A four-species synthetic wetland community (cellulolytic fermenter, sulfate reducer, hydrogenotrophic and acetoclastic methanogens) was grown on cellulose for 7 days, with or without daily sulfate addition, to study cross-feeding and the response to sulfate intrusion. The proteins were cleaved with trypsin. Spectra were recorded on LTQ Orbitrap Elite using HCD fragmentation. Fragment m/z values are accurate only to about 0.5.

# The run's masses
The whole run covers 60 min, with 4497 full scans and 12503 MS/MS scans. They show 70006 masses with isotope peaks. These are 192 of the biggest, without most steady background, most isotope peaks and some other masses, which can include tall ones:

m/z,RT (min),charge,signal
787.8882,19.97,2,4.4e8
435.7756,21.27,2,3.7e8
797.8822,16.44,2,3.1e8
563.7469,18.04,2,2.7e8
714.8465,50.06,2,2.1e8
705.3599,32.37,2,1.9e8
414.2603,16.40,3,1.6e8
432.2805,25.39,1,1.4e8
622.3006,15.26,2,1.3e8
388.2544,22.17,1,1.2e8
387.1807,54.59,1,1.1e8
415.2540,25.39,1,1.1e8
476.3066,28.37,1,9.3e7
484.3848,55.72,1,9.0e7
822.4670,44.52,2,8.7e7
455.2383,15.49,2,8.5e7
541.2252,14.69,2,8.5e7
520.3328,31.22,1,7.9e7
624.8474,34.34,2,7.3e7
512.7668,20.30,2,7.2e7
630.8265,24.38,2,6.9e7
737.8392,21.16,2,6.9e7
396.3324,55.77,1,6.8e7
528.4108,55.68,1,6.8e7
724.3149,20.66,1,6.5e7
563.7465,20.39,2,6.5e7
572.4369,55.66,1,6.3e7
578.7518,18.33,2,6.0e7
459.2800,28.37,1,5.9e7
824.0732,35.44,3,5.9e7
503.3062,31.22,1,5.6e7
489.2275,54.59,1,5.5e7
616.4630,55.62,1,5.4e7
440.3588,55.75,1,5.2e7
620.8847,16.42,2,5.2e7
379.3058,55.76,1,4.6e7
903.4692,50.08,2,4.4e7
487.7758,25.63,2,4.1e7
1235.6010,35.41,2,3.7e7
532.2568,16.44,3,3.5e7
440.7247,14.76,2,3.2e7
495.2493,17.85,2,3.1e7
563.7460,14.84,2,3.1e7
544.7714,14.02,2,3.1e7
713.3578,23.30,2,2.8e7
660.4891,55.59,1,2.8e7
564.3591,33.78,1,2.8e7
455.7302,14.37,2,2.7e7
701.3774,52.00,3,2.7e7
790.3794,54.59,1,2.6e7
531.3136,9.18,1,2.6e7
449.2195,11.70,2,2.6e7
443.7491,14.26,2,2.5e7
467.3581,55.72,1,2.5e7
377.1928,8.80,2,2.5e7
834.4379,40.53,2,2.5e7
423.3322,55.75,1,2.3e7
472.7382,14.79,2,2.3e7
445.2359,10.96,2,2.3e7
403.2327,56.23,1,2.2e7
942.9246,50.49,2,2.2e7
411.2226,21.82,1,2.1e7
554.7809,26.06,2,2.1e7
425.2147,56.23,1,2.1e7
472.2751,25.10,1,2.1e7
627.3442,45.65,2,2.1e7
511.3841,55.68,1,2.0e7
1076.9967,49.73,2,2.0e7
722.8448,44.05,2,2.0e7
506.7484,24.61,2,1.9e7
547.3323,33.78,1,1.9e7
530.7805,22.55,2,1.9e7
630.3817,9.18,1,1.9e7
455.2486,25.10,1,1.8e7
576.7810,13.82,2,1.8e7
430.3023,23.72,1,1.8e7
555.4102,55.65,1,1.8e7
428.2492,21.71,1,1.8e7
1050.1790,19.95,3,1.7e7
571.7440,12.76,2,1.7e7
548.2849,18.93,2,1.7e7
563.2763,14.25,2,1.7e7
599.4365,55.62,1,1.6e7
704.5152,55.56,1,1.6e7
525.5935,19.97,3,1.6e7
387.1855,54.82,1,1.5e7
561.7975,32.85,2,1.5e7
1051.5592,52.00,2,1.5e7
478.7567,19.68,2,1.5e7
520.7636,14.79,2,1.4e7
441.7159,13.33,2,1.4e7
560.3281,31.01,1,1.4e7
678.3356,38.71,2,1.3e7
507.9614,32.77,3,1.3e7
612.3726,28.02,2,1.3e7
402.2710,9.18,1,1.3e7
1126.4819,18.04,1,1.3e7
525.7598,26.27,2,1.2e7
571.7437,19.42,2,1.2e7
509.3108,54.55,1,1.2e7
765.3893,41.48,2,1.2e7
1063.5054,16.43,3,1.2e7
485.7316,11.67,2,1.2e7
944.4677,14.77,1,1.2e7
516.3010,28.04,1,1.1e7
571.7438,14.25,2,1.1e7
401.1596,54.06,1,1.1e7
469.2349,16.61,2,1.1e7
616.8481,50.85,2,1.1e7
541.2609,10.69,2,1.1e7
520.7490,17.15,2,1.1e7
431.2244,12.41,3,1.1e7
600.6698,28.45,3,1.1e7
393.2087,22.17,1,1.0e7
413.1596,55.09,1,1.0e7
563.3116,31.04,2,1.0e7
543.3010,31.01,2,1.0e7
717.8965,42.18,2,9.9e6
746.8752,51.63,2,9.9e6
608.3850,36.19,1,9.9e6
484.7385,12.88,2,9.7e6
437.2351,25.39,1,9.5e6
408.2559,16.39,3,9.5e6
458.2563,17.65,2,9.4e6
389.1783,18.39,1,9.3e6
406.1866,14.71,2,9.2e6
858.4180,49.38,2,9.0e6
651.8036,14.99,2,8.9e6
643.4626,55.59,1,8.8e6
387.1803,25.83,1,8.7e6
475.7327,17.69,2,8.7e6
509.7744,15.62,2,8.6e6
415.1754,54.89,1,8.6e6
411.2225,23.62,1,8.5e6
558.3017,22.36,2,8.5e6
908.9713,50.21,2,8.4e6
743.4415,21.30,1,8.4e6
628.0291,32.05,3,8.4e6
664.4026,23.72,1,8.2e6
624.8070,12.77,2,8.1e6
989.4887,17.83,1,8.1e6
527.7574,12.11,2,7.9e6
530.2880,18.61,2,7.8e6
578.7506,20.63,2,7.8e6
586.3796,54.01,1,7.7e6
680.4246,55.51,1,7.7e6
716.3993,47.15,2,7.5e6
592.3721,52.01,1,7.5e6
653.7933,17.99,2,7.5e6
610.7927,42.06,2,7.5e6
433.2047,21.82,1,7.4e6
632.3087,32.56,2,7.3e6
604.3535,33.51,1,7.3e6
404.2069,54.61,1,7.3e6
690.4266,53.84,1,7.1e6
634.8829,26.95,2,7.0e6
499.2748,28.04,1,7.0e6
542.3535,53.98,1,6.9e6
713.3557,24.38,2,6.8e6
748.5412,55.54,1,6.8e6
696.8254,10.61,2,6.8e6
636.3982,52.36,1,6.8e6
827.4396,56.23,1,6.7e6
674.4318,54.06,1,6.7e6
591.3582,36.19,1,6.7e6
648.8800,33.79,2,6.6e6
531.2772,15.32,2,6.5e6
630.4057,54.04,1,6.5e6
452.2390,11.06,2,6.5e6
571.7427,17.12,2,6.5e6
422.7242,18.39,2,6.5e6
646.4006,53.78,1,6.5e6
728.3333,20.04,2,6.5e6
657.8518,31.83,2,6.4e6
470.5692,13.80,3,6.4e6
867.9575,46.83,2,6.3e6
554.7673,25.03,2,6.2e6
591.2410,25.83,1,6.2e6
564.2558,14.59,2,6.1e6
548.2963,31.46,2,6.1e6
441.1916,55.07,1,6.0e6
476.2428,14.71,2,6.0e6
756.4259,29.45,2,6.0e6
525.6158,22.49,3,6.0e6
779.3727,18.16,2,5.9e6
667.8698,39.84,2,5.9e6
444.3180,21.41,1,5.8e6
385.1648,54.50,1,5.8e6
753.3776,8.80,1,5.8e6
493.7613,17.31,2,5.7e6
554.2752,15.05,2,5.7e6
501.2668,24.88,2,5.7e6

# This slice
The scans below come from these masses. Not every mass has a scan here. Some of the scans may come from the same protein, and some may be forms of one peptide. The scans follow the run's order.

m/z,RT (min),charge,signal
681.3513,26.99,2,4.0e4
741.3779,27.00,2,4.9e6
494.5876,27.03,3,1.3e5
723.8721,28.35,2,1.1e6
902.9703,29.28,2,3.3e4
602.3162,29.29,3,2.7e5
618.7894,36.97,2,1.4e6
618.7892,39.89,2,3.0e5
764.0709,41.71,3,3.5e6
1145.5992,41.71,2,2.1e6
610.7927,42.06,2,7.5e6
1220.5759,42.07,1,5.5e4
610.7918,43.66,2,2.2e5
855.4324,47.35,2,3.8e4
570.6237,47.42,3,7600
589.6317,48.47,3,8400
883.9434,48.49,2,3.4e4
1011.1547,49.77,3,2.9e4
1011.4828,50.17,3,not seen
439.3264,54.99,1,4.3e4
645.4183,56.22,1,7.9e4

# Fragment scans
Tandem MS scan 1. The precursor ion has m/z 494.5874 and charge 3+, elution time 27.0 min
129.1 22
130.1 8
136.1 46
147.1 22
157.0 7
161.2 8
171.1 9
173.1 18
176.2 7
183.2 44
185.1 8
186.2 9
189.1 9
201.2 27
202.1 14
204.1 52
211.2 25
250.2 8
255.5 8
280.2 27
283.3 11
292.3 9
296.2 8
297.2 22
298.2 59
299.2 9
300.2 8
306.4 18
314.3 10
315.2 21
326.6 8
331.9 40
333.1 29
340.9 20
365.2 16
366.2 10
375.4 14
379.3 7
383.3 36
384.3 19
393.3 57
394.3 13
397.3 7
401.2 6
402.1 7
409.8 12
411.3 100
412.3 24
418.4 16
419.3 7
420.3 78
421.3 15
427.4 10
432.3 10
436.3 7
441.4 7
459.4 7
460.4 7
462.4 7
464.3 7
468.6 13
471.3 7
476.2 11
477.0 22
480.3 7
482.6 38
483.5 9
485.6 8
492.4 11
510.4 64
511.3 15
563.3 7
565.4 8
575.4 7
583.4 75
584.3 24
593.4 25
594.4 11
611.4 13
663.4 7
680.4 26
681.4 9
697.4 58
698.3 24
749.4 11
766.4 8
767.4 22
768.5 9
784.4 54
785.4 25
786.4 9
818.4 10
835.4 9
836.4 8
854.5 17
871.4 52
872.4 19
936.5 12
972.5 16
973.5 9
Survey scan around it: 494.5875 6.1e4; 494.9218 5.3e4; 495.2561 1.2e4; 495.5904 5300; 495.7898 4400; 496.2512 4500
Peptide: PLSLVTSSNYSEGK
Assignment confidence: 0.99
Peaks accounted for: 129.1 is y1-18, 136.1 is immonium Y, 147.1 is y1, 183.2 is a2, 186.2 is y2-18, 204.1 is y2, 211.2 is b2, 280.2 is b3-18, 292.3 is y5^2, 298.2 is b3, 315.2 is y3-18, 333.1 is y3, 383.3 is a4, 402.1 is y4-18, 411.3 is b4, 412.3 is b4 iso1, 420.3 is y4, 421.3 is y4 iso1, 436.3 is y8^2, 441.4 is b9-18^2, 492.4 is b5-18, 510.4 is b5, 511.3 is b5 iso1, 575.4 is b11^2, 583.4 is y5, 584.3 is y5 iso1, 611.4 is b6, 697.4 is y6, 698.3 is y6 iso1, 766.4 is y7-18, 784.4 is y7, 785.4 is y7 iso1, 871.4 is y8, 872.4 is y8 iso1, 972.5 is y9, 973.5 is y9 iso1

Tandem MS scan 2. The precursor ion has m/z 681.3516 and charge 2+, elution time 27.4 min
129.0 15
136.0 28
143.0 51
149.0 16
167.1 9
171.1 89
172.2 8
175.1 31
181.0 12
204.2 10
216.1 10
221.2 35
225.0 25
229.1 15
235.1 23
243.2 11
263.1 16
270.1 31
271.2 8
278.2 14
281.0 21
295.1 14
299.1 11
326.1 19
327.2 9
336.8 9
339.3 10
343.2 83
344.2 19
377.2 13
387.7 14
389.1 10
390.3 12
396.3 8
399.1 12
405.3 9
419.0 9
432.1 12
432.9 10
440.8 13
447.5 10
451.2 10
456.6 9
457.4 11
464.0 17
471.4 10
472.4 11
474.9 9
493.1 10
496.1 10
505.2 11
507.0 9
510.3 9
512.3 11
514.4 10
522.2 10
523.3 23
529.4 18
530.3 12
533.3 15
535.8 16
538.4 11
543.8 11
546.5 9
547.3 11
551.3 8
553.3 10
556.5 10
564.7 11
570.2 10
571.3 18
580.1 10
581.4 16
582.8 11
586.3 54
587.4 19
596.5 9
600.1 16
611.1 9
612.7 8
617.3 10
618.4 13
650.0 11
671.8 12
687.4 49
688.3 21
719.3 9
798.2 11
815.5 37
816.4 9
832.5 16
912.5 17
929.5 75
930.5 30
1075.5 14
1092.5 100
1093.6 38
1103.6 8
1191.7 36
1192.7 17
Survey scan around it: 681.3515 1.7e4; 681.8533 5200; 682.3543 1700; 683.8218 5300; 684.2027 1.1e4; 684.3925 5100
Peptide: AVVYNQTGWPAR
Assignment confidence: 0.99
Peaks accounted for: 136.0 is immonium Y, 143.0 is a2, 171.1 is b2, 175.1 is y1, 229.1 is y2-17, 270.1 is b3, 343.2 is y3, 405.3 is a4, 512.3 is y4-17, 529.4 is y4 or b5-18, 547.3 is b5, 586.3 is y5, 587.4 is y5 iso1, 596.5 is y10^2, 687.4 is y6, 688.3 is y6 iso1, 815.5 is y7, 929.5 is y8, 930.5 is y8 iso1, 1075.5 is y9-17, 1092.5 is y9, 1093.6 is y9 iso1, 1191.7 is y10, 1192.7 is y10 iso1

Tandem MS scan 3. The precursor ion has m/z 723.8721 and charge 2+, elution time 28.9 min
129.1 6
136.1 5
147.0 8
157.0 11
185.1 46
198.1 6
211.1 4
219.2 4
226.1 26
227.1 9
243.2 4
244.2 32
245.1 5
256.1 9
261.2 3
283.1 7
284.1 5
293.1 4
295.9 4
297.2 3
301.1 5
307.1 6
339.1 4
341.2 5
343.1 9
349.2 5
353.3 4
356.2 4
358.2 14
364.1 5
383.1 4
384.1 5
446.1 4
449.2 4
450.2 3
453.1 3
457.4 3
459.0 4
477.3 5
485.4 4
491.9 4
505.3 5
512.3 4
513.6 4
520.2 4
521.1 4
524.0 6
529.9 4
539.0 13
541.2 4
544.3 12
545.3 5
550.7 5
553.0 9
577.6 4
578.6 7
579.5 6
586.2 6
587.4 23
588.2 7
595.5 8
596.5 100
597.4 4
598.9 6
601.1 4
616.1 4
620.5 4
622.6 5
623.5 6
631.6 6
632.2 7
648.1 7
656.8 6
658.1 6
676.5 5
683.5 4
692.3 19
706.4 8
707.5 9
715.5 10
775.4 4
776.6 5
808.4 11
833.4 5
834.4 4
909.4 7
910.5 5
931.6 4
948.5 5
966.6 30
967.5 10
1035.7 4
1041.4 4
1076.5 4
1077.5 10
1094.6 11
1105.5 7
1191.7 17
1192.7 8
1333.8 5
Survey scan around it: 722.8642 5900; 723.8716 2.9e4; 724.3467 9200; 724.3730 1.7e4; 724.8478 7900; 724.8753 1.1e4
Peptide: IAAPQGTTYWNPK
Assignment confidence: 0.99
Peaks accounted for: 129.1 is y1-18, 136.1 is immonium Y, 147.0 is y1, 157.0 is a2, 185.1 is b2, 226.1 is y2-18, 244.2 is y2, 256.1 is b3, 341.2 is y3-17, 353.3 is b4, 358.2 is y3, 520.2 is b6-18, 539.0 is y9-18^2, 544.3 is y4, 545.3 is y4 iso1, 587.4 is y10-18^2, 596.5 is y10^2, 707.5 is y5, 808.4 is y6, 909.4 is y7, 910.5 is y7 iso1, 948.5 is y8-18, 966.6 is y8, 967.5 is y8 iso1, 1076.5 is y9-18, 1077.5 is y9-17, 1094.6 is y9, 1191.7 is y10, 1192.7 is y10 iso1, 1333.8 is y12

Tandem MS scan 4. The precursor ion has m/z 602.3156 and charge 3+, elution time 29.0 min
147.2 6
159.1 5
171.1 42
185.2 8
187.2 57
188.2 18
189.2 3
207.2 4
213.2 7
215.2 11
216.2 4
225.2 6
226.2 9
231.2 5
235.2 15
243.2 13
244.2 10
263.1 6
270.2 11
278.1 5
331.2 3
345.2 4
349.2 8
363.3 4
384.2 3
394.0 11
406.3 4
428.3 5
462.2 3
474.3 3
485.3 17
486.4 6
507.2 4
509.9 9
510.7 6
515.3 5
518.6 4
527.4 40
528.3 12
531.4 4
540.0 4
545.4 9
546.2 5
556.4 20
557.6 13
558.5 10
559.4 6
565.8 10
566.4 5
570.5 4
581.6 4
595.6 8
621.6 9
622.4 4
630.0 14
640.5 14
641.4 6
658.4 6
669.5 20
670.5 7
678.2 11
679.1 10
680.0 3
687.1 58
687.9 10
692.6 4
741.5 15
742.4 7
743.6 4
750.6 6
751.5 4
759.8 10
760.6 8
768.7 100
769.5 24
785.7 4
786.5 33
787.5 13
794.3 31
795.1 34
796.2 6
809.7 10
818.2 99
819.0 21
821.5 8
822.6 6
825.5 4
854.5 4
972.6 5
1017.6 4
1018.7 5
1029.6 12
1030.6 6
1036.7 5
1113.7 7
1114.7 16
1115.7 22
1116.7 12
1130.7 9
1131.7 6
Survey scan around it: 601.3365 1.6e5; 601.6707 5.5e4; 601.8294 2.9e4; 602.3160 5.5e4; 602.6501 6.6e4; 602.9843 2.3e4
Relative to scan 2, the neutral mass is about 443.24 Da heavier. Shared peaks include that scan's b2 and b3. Shifted by that mass, divided by the ion's charge: scan 2's y3 to 786.5 (y7 here), y5 to 1029.6 (y9 here), y6 to 1130.7 (y10 here), y10^2 to 818.2 (y14^2 here).
Peptide: AVVYNQTGWPARVTDK
Assignment confidence: 0.99
Peaks accounted for: 147.2 is y1, 159.1 is immonium W, 171.1 is b2, 270.2 is b3, 363.3 is y3, 394.0 is y7^2, 462.2 is y4, 515.3 is y9^2, 565.8 is y10^2, 630.0 is y11^2, 687.1 is y12^2, 768.7 is y13^2, 786.5 is y7, 787.5 is y7 iso1, 818.2 is y14^2, 972.6 is y8, 1029.6 is y9, 1030.6 is y9 iso1, 1130.7 is y10, 1131.7 is y10 iso1

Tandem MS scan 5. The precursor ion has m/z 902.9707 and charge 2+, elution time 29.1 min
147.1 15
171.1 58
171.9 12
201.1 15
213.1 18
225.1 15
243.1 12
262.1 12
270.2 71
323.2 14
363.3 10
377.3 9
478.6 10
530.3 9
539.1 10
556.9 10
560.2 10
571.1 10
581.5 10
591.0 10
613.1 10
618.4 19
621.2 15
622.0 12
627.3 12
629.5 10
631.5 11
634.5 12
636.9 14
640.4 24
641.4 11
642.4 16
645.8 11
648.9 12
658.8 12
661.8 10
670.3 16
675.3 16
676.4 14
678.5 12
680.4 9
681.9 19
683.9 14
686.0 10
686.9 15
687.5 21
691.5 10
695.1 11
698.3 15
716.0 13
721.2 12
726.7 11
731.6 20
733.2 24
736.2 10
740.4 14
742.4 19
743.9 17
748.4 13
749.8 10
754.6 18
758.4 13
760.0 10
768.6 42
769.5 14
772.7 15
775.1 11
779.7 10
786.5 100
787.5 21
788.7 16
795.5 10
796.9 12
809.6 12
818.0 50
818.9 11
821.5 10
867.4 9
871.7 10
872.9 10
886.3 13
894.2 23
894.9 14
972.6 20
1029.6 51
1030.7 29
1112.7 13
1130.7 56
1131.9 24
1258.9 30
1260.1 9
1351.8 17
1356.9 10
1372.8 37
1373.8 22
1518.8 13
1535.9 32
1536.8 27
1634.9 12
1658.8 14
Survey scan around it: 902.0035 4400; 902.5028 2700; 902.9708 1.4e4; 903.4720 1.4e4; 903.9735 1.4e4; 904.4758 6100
Same neutral mass as scan 4, at another charge and at about the same time. The peaks in common include that scan's y3, y7, y8, y9, y10, y12^2, y13^2 and y14^2.
Peptide: AVVYNQTGWPARVTDK
Assignment confidence: 0.99
Peaks accounted for: 147.1 is y1, 171.1 is b2, 262.1 is y2, 270.2 is b3, 363.3 is y3, 530.3 is b5-17, 618.4 is y5, 675.3 is b6, 686.9 is y12^2, 748.4 is a7, 758.4 is b7-18, 768.6 is y13^2, 786.5 is y7, 787.5 is y7 iso1, 818.0 is y14^2, 894.2 is precursor-18^2, 972.6 is y8, 1029.6 is y9, 1030.7 is y9 iso1, 1130.7 is y10, 1131.9 is y10 iso1, 1258.9 is y11, 1372.8 is y12, 1373.8 is y12 iso1, 1535.9 is y13, 1536.8 is y13 iso1, 1634.9 is y14, 1658.8 is b15

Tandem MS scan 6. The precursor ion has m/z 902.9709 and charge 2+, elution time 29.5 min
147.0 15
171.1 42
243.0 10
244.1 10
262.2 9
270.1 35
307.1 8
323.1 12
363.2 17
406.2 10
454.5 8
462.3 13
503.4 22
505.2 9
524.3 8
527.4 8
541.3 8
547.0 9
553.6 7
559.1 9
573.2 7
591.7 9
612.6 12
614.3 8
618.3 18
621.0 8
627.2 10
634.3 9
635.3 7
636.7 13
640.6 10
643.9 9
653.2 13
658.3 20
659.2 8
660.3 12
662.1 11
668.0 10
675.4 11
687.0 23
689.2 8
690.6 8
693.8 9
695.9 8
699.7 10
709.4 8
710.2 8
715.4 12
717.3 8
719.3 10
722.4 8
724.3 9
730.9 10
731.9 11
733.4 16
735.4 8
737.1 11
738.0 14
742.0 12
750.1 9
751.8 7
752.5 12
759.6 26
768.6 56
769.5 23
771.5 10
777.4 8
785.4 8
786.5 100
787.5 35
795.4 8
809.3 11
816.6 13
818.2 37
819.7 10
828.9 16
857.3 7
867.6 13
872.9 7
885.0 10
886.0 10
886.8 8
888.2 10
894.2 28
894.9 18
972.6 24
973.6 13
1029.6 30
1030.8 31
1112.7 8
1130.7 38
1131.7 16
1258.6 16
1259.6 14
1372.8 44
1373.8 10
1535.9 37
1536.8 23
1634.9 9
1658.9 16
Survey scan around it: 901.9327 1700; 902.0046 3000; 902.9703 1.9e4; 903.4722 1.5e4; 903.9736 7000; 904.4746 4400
Same precursor as scan 5 and at about the same time. The peaks in common include that scan's y10, y11, y12, y12^2, y13, y13^2, y14 and y14^2.
Peptide: AVVYNQTGWPARVTDK
Assignment confidence: 0.99
Peaks accounted for: 147.0 is y1, 171.1 is b2, 244.1 is y2-18, 262.2 is y2, 270.1 is b3, 363.2 is y3, 462.3 is y4, 618.3 is y5, 621.0 is y11-18^2, 658.3 is b6-17, 659.2 is b6-17 iso1, 675.4 is b6, 687.0 is y12^2, 689.2 is y6, 759.6 is b7-17 or y13-18^2, 768.6 is y13^2, 786.5 is y7, 787.5 is y7 iso1, 818.2 is y14^2, 867.6 is y15^2, 894.2 is precursor-18^2, 972.6 is y8, 973.6 is y8 iso1, 1029.6 is y9, 1130.7 is y10, 1131.7 is y10 iso1, 1258.6 is y11, 1259.6 is y11 iso1, 1372.8 is y12, 1373.8 is y12 iso1, 1535.9 is y13, 1536.8 is y13 iso1, 1634.9 is y14, 1658.9 is b15

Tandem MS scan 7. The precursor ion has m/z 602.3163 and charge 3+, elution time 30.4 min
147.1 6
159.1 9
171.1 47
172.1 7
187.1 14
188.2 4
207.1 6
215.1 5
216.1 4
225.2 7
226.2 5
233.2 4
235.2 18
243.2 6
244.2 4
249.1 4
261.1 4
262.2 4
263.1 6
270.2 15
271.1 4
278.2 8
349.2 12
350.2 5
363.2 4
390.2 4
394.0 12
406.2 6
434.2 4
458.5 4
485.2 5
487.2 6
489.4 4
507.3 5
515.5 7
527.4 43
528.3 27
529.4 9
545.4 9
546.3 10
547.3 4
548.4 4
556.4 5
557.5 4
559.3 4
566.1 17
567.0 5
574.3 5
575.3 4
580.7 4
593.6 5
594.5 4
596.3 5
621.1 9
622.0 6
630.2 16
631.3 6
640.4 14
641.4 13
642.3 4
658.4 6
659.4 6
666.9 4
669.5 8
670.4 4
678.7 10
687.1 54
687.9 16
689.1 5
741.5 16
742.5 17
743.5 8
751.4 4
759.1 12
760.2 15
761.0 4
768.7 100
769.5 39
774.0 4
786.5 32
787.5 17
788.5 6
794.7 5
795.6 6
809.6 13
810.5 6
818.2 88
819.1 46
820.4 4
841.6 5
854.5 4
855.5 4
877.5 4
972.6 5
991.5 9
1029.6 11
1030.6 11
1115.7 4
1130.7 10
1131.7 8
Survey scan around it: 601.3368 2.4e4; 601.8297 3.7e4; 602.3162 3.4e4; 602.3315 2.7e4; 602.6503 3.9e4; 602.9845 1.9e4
The same neutral mass as scan 6, at another charge. Shared peaks include that scan's y3, y7, y8, y9, y10, y12^2, y13^2 and y14^2.
Peptide: AVVYNQTGWPARVTDK
Assignment confidence: 0.99
Peaks accounted for: 147.1 is y1, 159.1 is immonium W, 171.1 is b2, 262.2 is y2, 270.2 is b3, 363.2 is y3, 394.0 is y7^2, 566.1 is y10^2, 630.2 is y11^2, 658.4 is b6-17, 687.1 is y12^2, 768.7 is y13^2, 786.5 is y7, 787.5 is y7 iso1, 818.2 is y14^2, 972.6 is y8, 1029.6 is y9, 1130.7 is y10, 1131.7 is y10 iso1

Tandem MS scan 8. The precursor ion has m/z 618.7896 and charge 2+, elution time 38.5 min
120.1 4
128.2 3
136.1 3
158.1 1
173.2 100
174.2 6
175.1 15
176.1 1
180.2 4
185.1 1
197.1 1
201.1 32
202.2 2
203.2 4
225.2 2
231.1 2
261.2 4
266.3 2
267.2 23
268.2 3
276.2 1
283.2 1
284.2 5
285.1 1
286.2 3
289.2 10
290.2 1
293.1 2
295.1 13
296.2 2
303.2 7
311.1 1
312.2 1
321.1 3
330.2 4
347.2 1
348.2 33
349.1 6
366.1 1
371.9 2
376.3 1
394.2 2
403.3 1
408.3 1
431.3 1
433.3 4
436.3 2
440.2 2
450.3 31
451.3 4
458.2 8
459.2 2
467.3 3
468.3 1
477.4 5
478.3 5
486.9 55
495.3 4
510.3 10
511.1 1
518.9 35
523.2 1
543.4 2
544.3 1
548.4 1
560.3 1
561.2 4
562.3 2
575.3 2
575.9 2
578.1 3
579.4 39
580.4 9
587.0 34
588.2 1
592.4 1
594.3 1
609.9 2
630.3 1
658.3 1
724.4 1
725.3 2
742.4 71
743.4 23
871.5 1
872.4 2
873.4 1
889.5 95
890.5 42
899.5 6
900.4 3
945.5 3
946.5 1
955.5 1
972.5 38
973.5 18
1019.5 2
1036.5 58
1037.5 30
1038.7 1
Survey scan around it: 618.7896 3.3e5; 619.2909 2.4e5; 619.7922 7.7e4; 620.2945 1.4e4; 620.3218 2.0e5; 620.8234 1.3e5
Peptide: SIM[Oxidation]FYEFQR
Assignment confidence: 0.99
Peaks accounted for: 120.1 is immonium F, 136.1 is immonium Y, 173.2 is a2, 175.1 is y1, 201.1 is b2, 286.2 is y2-17, 303.2 is y2, 330.2 is b3-18, 348.2 is b3, 433.3 is y3-17, 450.3 is y3, 451.3 is y3 iso1, 467.3 is a4, 477.4 is b4-18, 495.3 is b4, 518.9 is y7^2, 579.4 is y4, 580.4 is y4 iso1, 609.9 is precursor-18^2, 725.3 is y5-17, 742.4 is y5, 743.4 is y5 iso1, 872.4 is y6-17, 873.4 is y6-17 iso1, 889.5 is y6, 890.5 is y6 iso1, 1036.5 is y7, 1037.5 is y7 iso1

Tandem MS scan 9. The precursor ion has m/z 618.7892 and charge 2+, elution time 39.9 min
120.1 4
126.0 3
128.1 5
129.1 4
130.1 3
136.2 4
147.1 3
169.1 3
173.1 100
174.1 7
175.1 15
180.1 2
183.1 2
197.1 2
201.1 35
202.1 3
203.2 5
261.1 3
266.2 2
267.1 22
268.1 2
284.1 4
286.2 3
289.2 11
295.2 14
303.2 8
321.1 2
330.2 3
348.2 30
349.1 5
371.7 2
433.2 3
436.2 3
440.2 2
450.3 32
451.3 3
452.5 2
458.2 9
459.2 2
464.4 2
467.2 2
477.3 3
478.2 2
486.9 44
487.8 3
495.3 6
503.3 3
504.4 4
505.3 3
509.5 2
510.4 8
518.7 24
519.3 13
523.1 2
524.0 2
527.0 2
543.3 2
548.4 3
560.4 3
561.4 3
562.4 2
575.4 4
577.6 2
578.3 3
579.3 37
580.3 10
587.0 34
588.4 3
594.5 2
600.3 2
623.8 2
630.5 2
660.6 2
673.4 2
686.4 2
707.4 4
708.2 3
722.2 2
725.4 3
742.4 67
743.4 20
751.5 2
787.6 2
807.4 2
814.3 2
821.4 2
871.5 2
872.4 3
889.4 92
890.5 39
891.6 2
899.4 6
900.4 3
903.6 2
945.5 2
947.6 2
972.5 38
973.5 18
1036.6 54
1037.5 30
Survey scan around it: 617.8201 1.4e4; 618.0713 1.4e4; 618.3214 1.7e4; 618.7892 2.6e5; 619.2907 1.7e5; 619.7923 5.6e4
The same precursor as scan 8. Shared peaks include scan 8's y1, y2, y3, y4, y5, y6, y7 and y7^2.
Peptide: SIM[Oxidation]FYEFQR
Assignment confidence: 0.99
Peaks accounted for: 120.1 is immonium F, 136.2 is immonium Y, 173.1 is a2, 175.1 is y1, 183.1 is b2-18, 201.1 is b2, 286.2 is y2-17, 303.2 is y2, 330.2 is b3-18, 348.2 is b3, 371.7 is y5^2, 433.2 is y3-17, 450.3 is y3, 451.3 is y3 iso1, 467.2 is a4, 477.3 is b4-18, 495.3 is b4, 518.7 is y7^2, 561.4 is y4-18, 579.3 is y4, 580.3 is y4 iso1, 725.4 is y5-17, 742.4 is y5, 743.4 is y5 iso1, 871.5 is y6-18, 872.4 is y6-17, 889.4 is y6, 890.5 is y6 iso1, 1036.6 is y7, 1037.5 is y7 iso1

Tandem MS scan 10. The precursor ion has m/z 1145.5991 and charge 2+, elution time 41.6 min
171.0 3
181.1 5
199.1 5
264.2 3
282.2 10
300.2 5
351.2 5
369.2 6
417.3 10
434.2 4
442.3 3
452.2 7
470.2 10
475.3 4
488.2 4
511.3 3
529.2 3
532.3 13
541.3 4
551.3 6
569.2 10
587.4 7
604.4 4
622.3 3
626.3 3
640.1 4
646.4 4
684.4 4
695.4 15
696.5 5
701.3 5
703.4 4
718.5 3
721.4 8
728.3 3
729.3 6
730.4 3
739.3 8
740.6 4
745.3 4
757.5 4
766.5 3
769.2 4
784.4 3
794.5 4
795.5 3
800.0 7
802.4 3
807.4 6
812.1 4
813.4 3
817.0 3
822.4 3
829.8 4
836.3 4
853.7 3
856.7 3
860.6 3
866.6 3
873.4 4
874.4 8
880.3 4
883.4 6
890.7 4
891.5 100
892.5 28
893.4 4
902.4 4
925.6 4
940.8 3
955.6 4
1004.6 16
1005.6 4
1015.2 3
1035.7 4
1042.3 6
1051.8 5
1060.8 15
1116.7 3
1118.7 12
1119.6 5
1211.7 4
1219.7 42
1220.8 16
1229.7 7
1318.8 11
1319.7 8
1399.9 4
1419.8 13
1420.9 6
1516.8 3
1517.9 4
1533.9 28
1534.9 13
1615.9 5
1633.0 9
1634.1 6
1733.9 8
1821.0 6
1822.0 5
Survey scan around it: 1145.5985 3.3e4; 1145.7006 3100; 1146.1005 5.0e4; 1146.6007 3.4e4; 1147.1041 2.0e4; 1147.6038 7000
Peptide: GLPTTSTVNTVTNIPVYDNGVK
Assignment confidence: 0.99
Peaks accounted for: 171.0 is b2, 351.2 is b4-18, 369.2 is b4, 417.3 is y4, 442.3 is a5, 470.2 is b5, 532.3 is y5, 695.4 is y6, 696.5 is y6 iso1, 757.5 is b8, 794.5 is y7, 817.0 is y15^2, 873.4 is y8-18, 891.5 is y8, 892.5 is y8 iso1, 955.6 is b10-17, 1004.6 is y9, 1005.6 is y9 iso1, 1060.8 is y20^2, 1118.7 is y10, 1119.6 is y10 iso1, 1219.7 is y11, 1220.8 is y11 iso1, 1318.8 is y12, 1319.7 is y12 iso1, 1399.9 is b14, 1419.8 is y13, 1420.9 is y13 iso1, 1516.8 is y14-17, 1517.9 is y14-17 iso1, 1533.9 is y14, 1534.9 is y14 iso1, 1615.9 is y15-17, 1633.0 is y15, 1634.1 is y15 iso1, 1733.9 is y16, 1821.0 is y17, 1822.0 is y17 iso1

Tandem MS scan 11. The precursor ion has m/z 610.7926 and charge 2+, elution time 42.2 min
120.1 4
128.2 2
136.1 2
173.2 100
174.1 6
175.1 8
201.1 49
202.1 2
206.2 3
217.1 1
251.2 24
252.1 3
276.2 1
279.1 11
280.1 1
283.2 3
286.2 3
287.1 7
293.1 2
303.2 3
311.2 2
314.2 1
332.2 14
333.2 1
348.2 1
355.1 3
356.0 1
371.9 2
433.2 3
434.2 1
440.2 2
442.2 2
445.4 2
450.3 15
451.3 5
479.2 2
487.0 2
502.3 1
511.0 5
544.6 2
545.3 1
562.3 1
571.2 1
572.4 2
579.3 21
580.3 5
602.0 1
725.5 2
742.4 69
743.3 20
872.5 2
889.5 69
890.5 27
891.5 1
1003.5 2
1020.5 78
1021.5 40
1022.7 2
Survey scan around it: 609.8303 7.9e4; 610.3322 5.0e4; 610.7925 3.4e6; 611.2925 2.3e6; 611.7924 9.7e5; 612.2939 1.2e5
Compared with scan 9, this peptide measures about 15.99 Da lighter. Recurring here: scan 9's b2, y1, y2, y3, y4, y5 and y6. Shifted by that mass, divided by the ion's charge: that scan's b3 to 332.2, b4 to 479.2, y7 to 1020.5, y7^2 to 511.0.
Peptide: SIMFYEFQR
Assignment confidence: 0.99
Peaks accounted for: 120.1 is immonium F, 136.1 is immonium Y, 173.2 is a2, 175.1 is y1, 201.1 is b2, 286.2 is y2-17, 303.2 is y2, 332.2 is b3, 433.2 is y3-17, 434.2 is y3-17 iso1, 450.3 is y3, 479.2 is b4, 511.0 is y7^2, 579.3 is y4, 580.3 is y4 iso1, 725.5 is y5-17, 742.4 is y5, 743.3 is y5 iso1, 872.5 is y6-17, 889.5 is y6, 890.5 is y6 iso1, 1003.5 is y7-17, 1020.5 is y7, 1021.5 is y7 iso1

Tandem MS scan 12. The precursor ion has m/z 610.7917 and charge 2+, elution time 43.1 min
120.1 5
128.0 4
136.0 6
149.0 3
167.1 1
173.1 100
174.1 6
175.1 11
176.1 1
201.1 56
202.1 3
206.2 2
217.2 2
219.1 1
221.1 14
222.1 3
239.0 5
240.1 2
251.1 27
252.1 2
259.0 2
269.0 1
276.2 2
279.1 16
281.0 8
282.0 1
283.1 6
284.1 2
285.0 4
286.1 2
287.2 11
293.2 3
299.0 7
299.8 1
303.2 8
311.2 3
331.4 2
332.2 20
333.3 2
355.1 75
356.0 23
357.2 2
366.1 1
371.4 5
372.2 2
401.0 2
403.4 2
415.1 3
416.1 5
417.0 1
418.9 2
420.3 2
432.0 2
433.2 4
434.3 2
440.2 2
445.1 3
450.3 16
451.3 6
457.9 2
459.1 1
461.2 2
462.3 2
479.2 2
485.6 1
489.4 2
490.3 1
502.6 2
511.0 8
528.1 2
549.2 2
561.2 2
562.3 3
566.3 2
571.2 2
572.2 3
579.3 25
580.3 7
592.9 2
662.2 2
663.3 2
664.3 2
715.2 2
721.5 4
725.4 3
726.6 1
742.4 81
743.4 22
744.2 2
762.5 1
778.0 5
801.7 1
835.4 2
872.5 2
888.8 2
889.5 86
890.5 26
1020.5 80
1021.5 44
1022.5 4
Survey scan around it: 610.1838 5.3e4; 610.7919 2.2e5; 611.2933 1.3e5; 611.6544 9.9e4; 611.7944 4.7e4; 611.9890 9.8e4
The same precursor as scan 11. The peaks in common include scan 11's b4, y1, y2, y3, y4, y5, y6 and y7.
Peptide: SIMFYEFQR
Assignment confidence: 0.99
Peaks accounted for: 120.1 is immonium F, 136.0 is immonium Y, 173.1 is a2, 175.1 is y1, 201.1 is b2, 303.2 is y2, 332.2 is b3, 433.2 is y3-17, 450.3 is y3, 461.2 is b4-18, 479.2 is b4, 561.2 is y4-18, 562.3 is y4-17, 579.3 is y4, 580.3 is y4 iso1, 725.4 is y5-17, 726.6 is y5-17 iso1, 742.4 is y5, 743.4 is y5 iso1, 872.5 is y6-17, 889.5 is y6, 890.5 is y6 iso1, 1020.5 is y7, 1021.5 is y7 iso1

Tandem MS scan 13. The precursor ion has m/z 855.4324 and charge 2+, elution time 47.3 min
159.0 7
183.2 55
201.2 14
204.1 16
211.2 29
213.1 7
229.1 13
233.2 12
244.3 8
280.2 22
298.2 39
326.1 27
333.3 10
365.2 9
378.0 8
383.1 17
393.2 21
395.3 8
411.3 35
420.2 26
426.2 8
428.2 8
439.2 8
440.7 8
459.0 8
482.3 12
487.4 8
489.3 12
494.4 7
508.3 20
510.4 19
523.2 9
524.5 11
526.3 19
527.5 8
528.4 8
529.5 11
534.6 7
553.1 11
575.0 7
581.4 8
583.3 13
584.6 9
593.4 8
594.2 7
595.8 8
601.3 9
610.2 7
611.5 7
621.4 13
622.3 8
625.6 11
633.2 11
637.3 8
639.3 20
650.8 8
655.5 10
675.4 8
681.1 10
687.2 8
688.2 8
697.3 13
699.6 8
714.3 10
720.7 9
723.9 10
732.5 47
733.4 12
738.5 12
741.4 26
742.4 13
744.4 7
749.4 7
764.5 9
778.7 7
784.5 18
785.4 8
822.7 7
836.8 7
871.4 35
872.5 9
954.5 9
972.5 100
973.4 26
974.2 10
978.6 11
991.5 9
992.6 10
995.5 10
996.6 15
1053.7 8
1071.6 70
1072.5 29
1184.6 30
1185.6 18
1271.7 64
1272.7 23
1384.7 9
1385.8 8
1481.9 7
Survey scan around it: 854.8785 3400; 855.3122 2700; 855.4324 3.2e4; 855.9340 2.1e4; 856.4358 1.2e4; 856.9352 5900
Against scan 1, the neutral mass is about 228.11 Da heavier. Shared peaks include scan 1's y2, y3, y4, y5, y6, y7, y8 and y9. Moved by the same mass: scan 1's b2 to 439.2 (b4 here), b3 to 526.3 (b5 here), b4 to 639.3 (b6 here), b5 to 738.5 (b7 here).
Peptide: IDPLSLVTSSNYSEGK
Assignment confidence: 0.99
Peaks accounted for: 201.2 is a2, 204.1 is y2, 211.2 is b2-18, 229.1 is b2, 298.2 is a3, 326.1 is b3, 333.3 is y3, 411.3 is a4, 420.2 is y4, 439.2 is b4, 508.3 is b5-18, 526.3 is b5, 527.5 is b5 iso1, 583.3 is y5, 611.5 is a6, 621.4 is b6-18, 639.3 is b6, 697.3 is y6, 732.5 is y14-18^2, 738.5 is b7, 741.4 is y14^2, 784.5 is y7, 785.4 is y7 iso1, 871.4 is y8, 872.5 is y8 iso1, 954.5 is y9-18, 972.5 is y9, 973.4 is y9 iso1, 995.5 is b10-18, 1071.6 is y10, 1072.5 is y10 iso1, 1184.6 is y11, 1185.6 is y11 iso1, 1271.7 is y12, 1384.7 is y13, 1385.8 is y13 iso1, 1481.9 is y14

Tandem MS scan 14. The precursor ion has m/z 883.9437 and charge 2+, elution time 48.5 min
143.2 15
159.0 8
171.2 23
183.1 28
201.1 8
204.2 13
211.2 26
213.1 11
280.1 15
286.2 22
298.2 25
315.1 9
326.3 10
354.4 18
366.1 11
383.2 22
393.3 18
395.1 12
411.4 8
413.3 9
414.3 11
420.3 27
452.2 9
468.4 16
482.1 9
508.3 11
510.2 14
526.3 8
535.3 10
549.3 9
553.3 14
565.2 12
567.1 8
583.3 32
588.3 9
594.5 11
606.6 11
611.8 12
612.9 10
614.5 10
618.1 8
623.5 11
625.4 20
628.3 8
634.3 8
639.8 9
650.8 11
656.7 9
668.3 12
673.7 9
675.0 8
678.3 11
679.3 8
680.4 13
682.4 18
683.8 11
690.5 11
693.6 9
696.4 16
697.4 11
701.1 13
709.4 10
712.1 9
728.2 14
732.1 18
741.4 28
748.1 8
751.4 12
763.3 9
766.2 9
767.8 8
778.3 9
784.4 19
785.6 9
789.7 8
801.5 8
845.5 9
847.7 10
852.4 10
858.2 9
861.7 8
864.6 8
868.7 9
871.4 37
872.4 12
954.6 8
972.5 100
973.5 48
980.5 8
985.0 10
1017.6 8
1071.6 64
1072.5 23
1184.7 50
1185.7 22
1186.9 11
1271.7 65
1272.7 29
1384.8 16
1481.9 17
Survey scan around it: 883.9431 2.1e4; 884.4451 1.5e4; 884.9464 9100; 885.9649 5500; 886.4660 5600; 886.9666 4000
Compared with scan 13, the neutral mass is about 57.02 Da heavier. The peaks in common include that scan's y8, y9, y10, y11, y12, y13, y14 and y14^2. Shifted by that mass: scan 13's b2 to 286.2 (b3 here), b3 to 383.2 (b4 here), b6 to 696.4 (b7 here).
Peptide: GIDPLSLVTSSNYSEGK
Assignment confidence: 0.99
Peaks accounted for: 143.2 is a2, 171.2 is b2, 204.2 is y2, 286.2 is b3, 383.2 is b4, 420.3 is y4, 468.4 is a5, 583.3 is y5 or b6, 696.4 is b7, 741.4 is y14^2, 784.4 is y7, 871.4 is y8, 872.4 is y8 iso1, 954.6 is y9-18, 972.5 is y9, 973.5 is y9 iso1, 1071.6 is y10, 1072.5 is y10 iso1, 1184.7 is y11, 1185.7 is y11 iso1, 1271.7 is y12, 1272.7 is y12 iso1, 1384.8 is y13, 1481.9 is y14

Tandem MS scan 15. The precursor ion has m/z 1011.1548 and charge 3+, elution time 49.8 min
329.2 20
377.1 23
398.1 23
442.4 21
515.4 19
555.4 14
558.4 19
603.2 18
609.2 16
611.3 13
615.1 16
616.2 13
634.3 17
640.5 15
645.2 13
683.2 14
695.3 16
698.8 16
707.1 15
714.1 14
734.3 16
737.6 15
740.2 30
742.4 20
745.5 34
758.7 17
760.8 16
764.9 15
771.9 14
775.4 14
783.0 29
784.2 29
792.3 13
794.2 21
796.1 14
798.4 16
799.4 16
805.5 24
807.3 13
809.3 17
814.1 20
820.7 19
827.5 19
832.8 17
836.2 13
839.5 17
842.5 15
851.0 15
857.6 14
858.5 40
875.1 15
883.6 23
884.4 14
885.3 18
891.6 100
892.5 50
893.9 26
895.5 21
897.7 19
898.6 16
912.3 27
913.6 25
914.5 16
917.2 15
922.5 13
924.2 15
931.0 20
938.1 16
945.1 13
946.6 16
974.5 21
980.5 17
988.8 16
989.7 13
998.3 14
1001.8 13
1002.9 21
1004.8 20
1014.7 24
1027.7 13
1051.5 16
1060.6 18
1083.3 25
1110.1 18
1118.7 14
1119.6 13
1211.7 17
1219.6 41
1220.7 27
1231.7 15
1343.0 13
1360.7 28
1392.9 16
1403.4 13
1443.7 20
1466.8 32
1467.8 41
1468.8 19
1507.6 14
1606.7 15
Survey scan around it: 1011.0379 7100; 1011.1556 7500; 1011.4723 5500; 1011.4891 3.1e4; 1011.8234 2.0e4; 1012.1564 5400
Relative to scan 10, the neutral mass is about 741.26 Da heavier. Recurring here: that scan's y6, y7, y8, y10, y11 and y20^2. Moved by the same mass: scan 10's b2 to 912.3 (b8 here).
Peptide: NDFSYDGLPTTSTVNTVTNIPVYDNGVK
Assignment confidence: 0.90
Peaks accounted for: 377.1 is b3, 609.2 is b5-18, 695.3 is y6, 794.2 is y7, 857.6 is b16^2, 858.5 is y16-18^2, 891.6 is y8, 892.5 is y8 iso1, 912.3 is b8, 1014.7 is b19^2, 1060.6 is y20^2, 1118.7 is y10, 1219.6 is y11, 1220.7 is y11 iso1

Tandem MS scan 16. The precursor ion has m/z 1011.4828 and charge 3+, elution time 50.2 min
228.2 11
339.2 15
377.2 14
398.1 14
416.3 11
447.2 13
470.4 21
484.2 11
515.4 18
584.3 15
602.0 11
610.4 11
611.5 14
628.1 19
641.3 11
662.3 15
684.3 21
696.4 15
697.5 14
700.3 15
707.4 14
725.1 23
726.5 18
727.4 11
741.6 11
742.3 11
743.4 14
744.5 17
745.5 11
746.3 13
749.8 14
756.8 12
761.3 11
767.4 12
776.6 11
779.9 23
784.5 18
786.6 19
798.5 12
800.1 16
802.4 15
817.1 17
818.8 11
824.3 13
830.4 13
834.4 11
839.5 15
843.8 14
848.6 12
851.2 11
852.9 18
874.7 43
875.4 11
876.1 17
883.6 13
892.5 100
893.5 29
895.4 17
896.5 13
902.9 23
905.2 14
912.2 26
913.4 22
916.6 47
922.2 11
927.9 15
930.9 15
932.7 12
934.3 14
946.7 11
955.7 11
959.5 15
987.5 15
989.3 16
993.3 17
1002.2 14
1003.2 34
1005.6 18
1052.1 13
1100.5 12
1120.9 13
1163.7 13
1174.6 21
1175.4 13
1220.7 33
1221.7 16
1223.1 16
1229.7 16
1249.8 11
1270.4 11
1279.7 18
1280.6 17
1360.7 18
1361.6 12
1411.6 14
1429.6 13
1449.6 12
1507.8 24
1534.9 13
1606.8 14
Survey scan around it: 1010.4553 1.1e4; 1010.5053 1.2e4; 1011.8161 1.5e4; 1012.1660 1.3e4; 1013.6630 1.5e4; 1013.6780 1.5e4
Peptide: NDFSYDGLPTTSTVNTVTNIPVYDN[Deamidated]GVK
Assignment confidence: 0.55
Peaks accounted for: 228.2 is y2-18, 377.2 is b3, 447.2 is b4-17 or y8^2, 696.4 is y6, 742.3 is b6, 892.5 is y8, 893.5 is y8 iso1, 895.4 is b8-17, 1220.7 is y11, 1221.7 is y11 iso1, 1534.9 is y14

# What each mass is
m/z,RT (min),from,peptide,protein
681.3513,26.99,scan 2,AVVYNQTGWPAR,celCCG
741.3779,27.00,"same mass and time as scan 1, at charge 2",PLSLVTSSNYSEGK,celCCG
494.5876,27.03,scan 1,PLSLVTSSNYSEGK,celCCG
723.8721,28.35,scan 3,IAAPQGTTYWNPK,celCCG
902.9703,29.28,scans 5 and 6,AVVYNQTGWPARVTDK,celCCG
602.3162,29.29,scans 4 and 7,AVVYNQTGWPARVTDK,celCCG
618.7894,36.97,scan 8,SIM[Oxidation]FYEFQR,celCCG
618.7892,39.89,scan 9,SIM[Oxidation]FYEFQR,celCCG
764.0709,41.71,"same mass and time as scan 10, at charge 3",GLPTTSTVNTVTNIPVYDNGVK,celCCG
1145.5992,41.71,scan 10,GLPTTSTVNTVTNIPVYDNGVK,celCCG
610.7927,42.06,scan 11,SIMFYEFQR,celCCG
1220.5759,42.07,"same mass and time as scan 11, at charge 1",SIMFYEFQR,celCCG
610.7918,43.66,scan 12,SIMFYEFQR,celCCG
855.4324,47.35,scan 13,IDPLSLVTSSNYSEGK,celCCG
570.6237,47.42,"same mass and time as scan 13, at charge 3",IDPLSLVTSSNYSEGK,celCCG
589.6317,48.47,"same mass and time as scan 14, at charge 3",GIDPLSLVTSSNYSEGK,celCCG
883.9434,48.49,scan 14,GIDPLSLVTSSNYSEGK,celCCG
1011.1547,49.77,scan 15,NDFSYDGLPTTSTVNTVTNIPVYDNGVK,celCCG
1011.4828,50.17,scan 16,NDFSYDGLPTTSTVNTVTNIPVYDN[Deamidated]GVK (uncertain),"celCCG, if the peptide is right"
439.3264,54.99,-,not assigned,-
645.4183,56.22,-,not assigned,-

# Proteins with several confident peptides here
- Scans 1, 2, 3, 4, 5, 6, 7, 8, 9, 10, 11, 12, 13, 14 and 15: 9 peptides of Endoglucanase G (celCCG, P37700). These scans cover residues 48-56, 512-527, 543-559 and 603-643 of its 725 residues. Scan 16 may belong here too.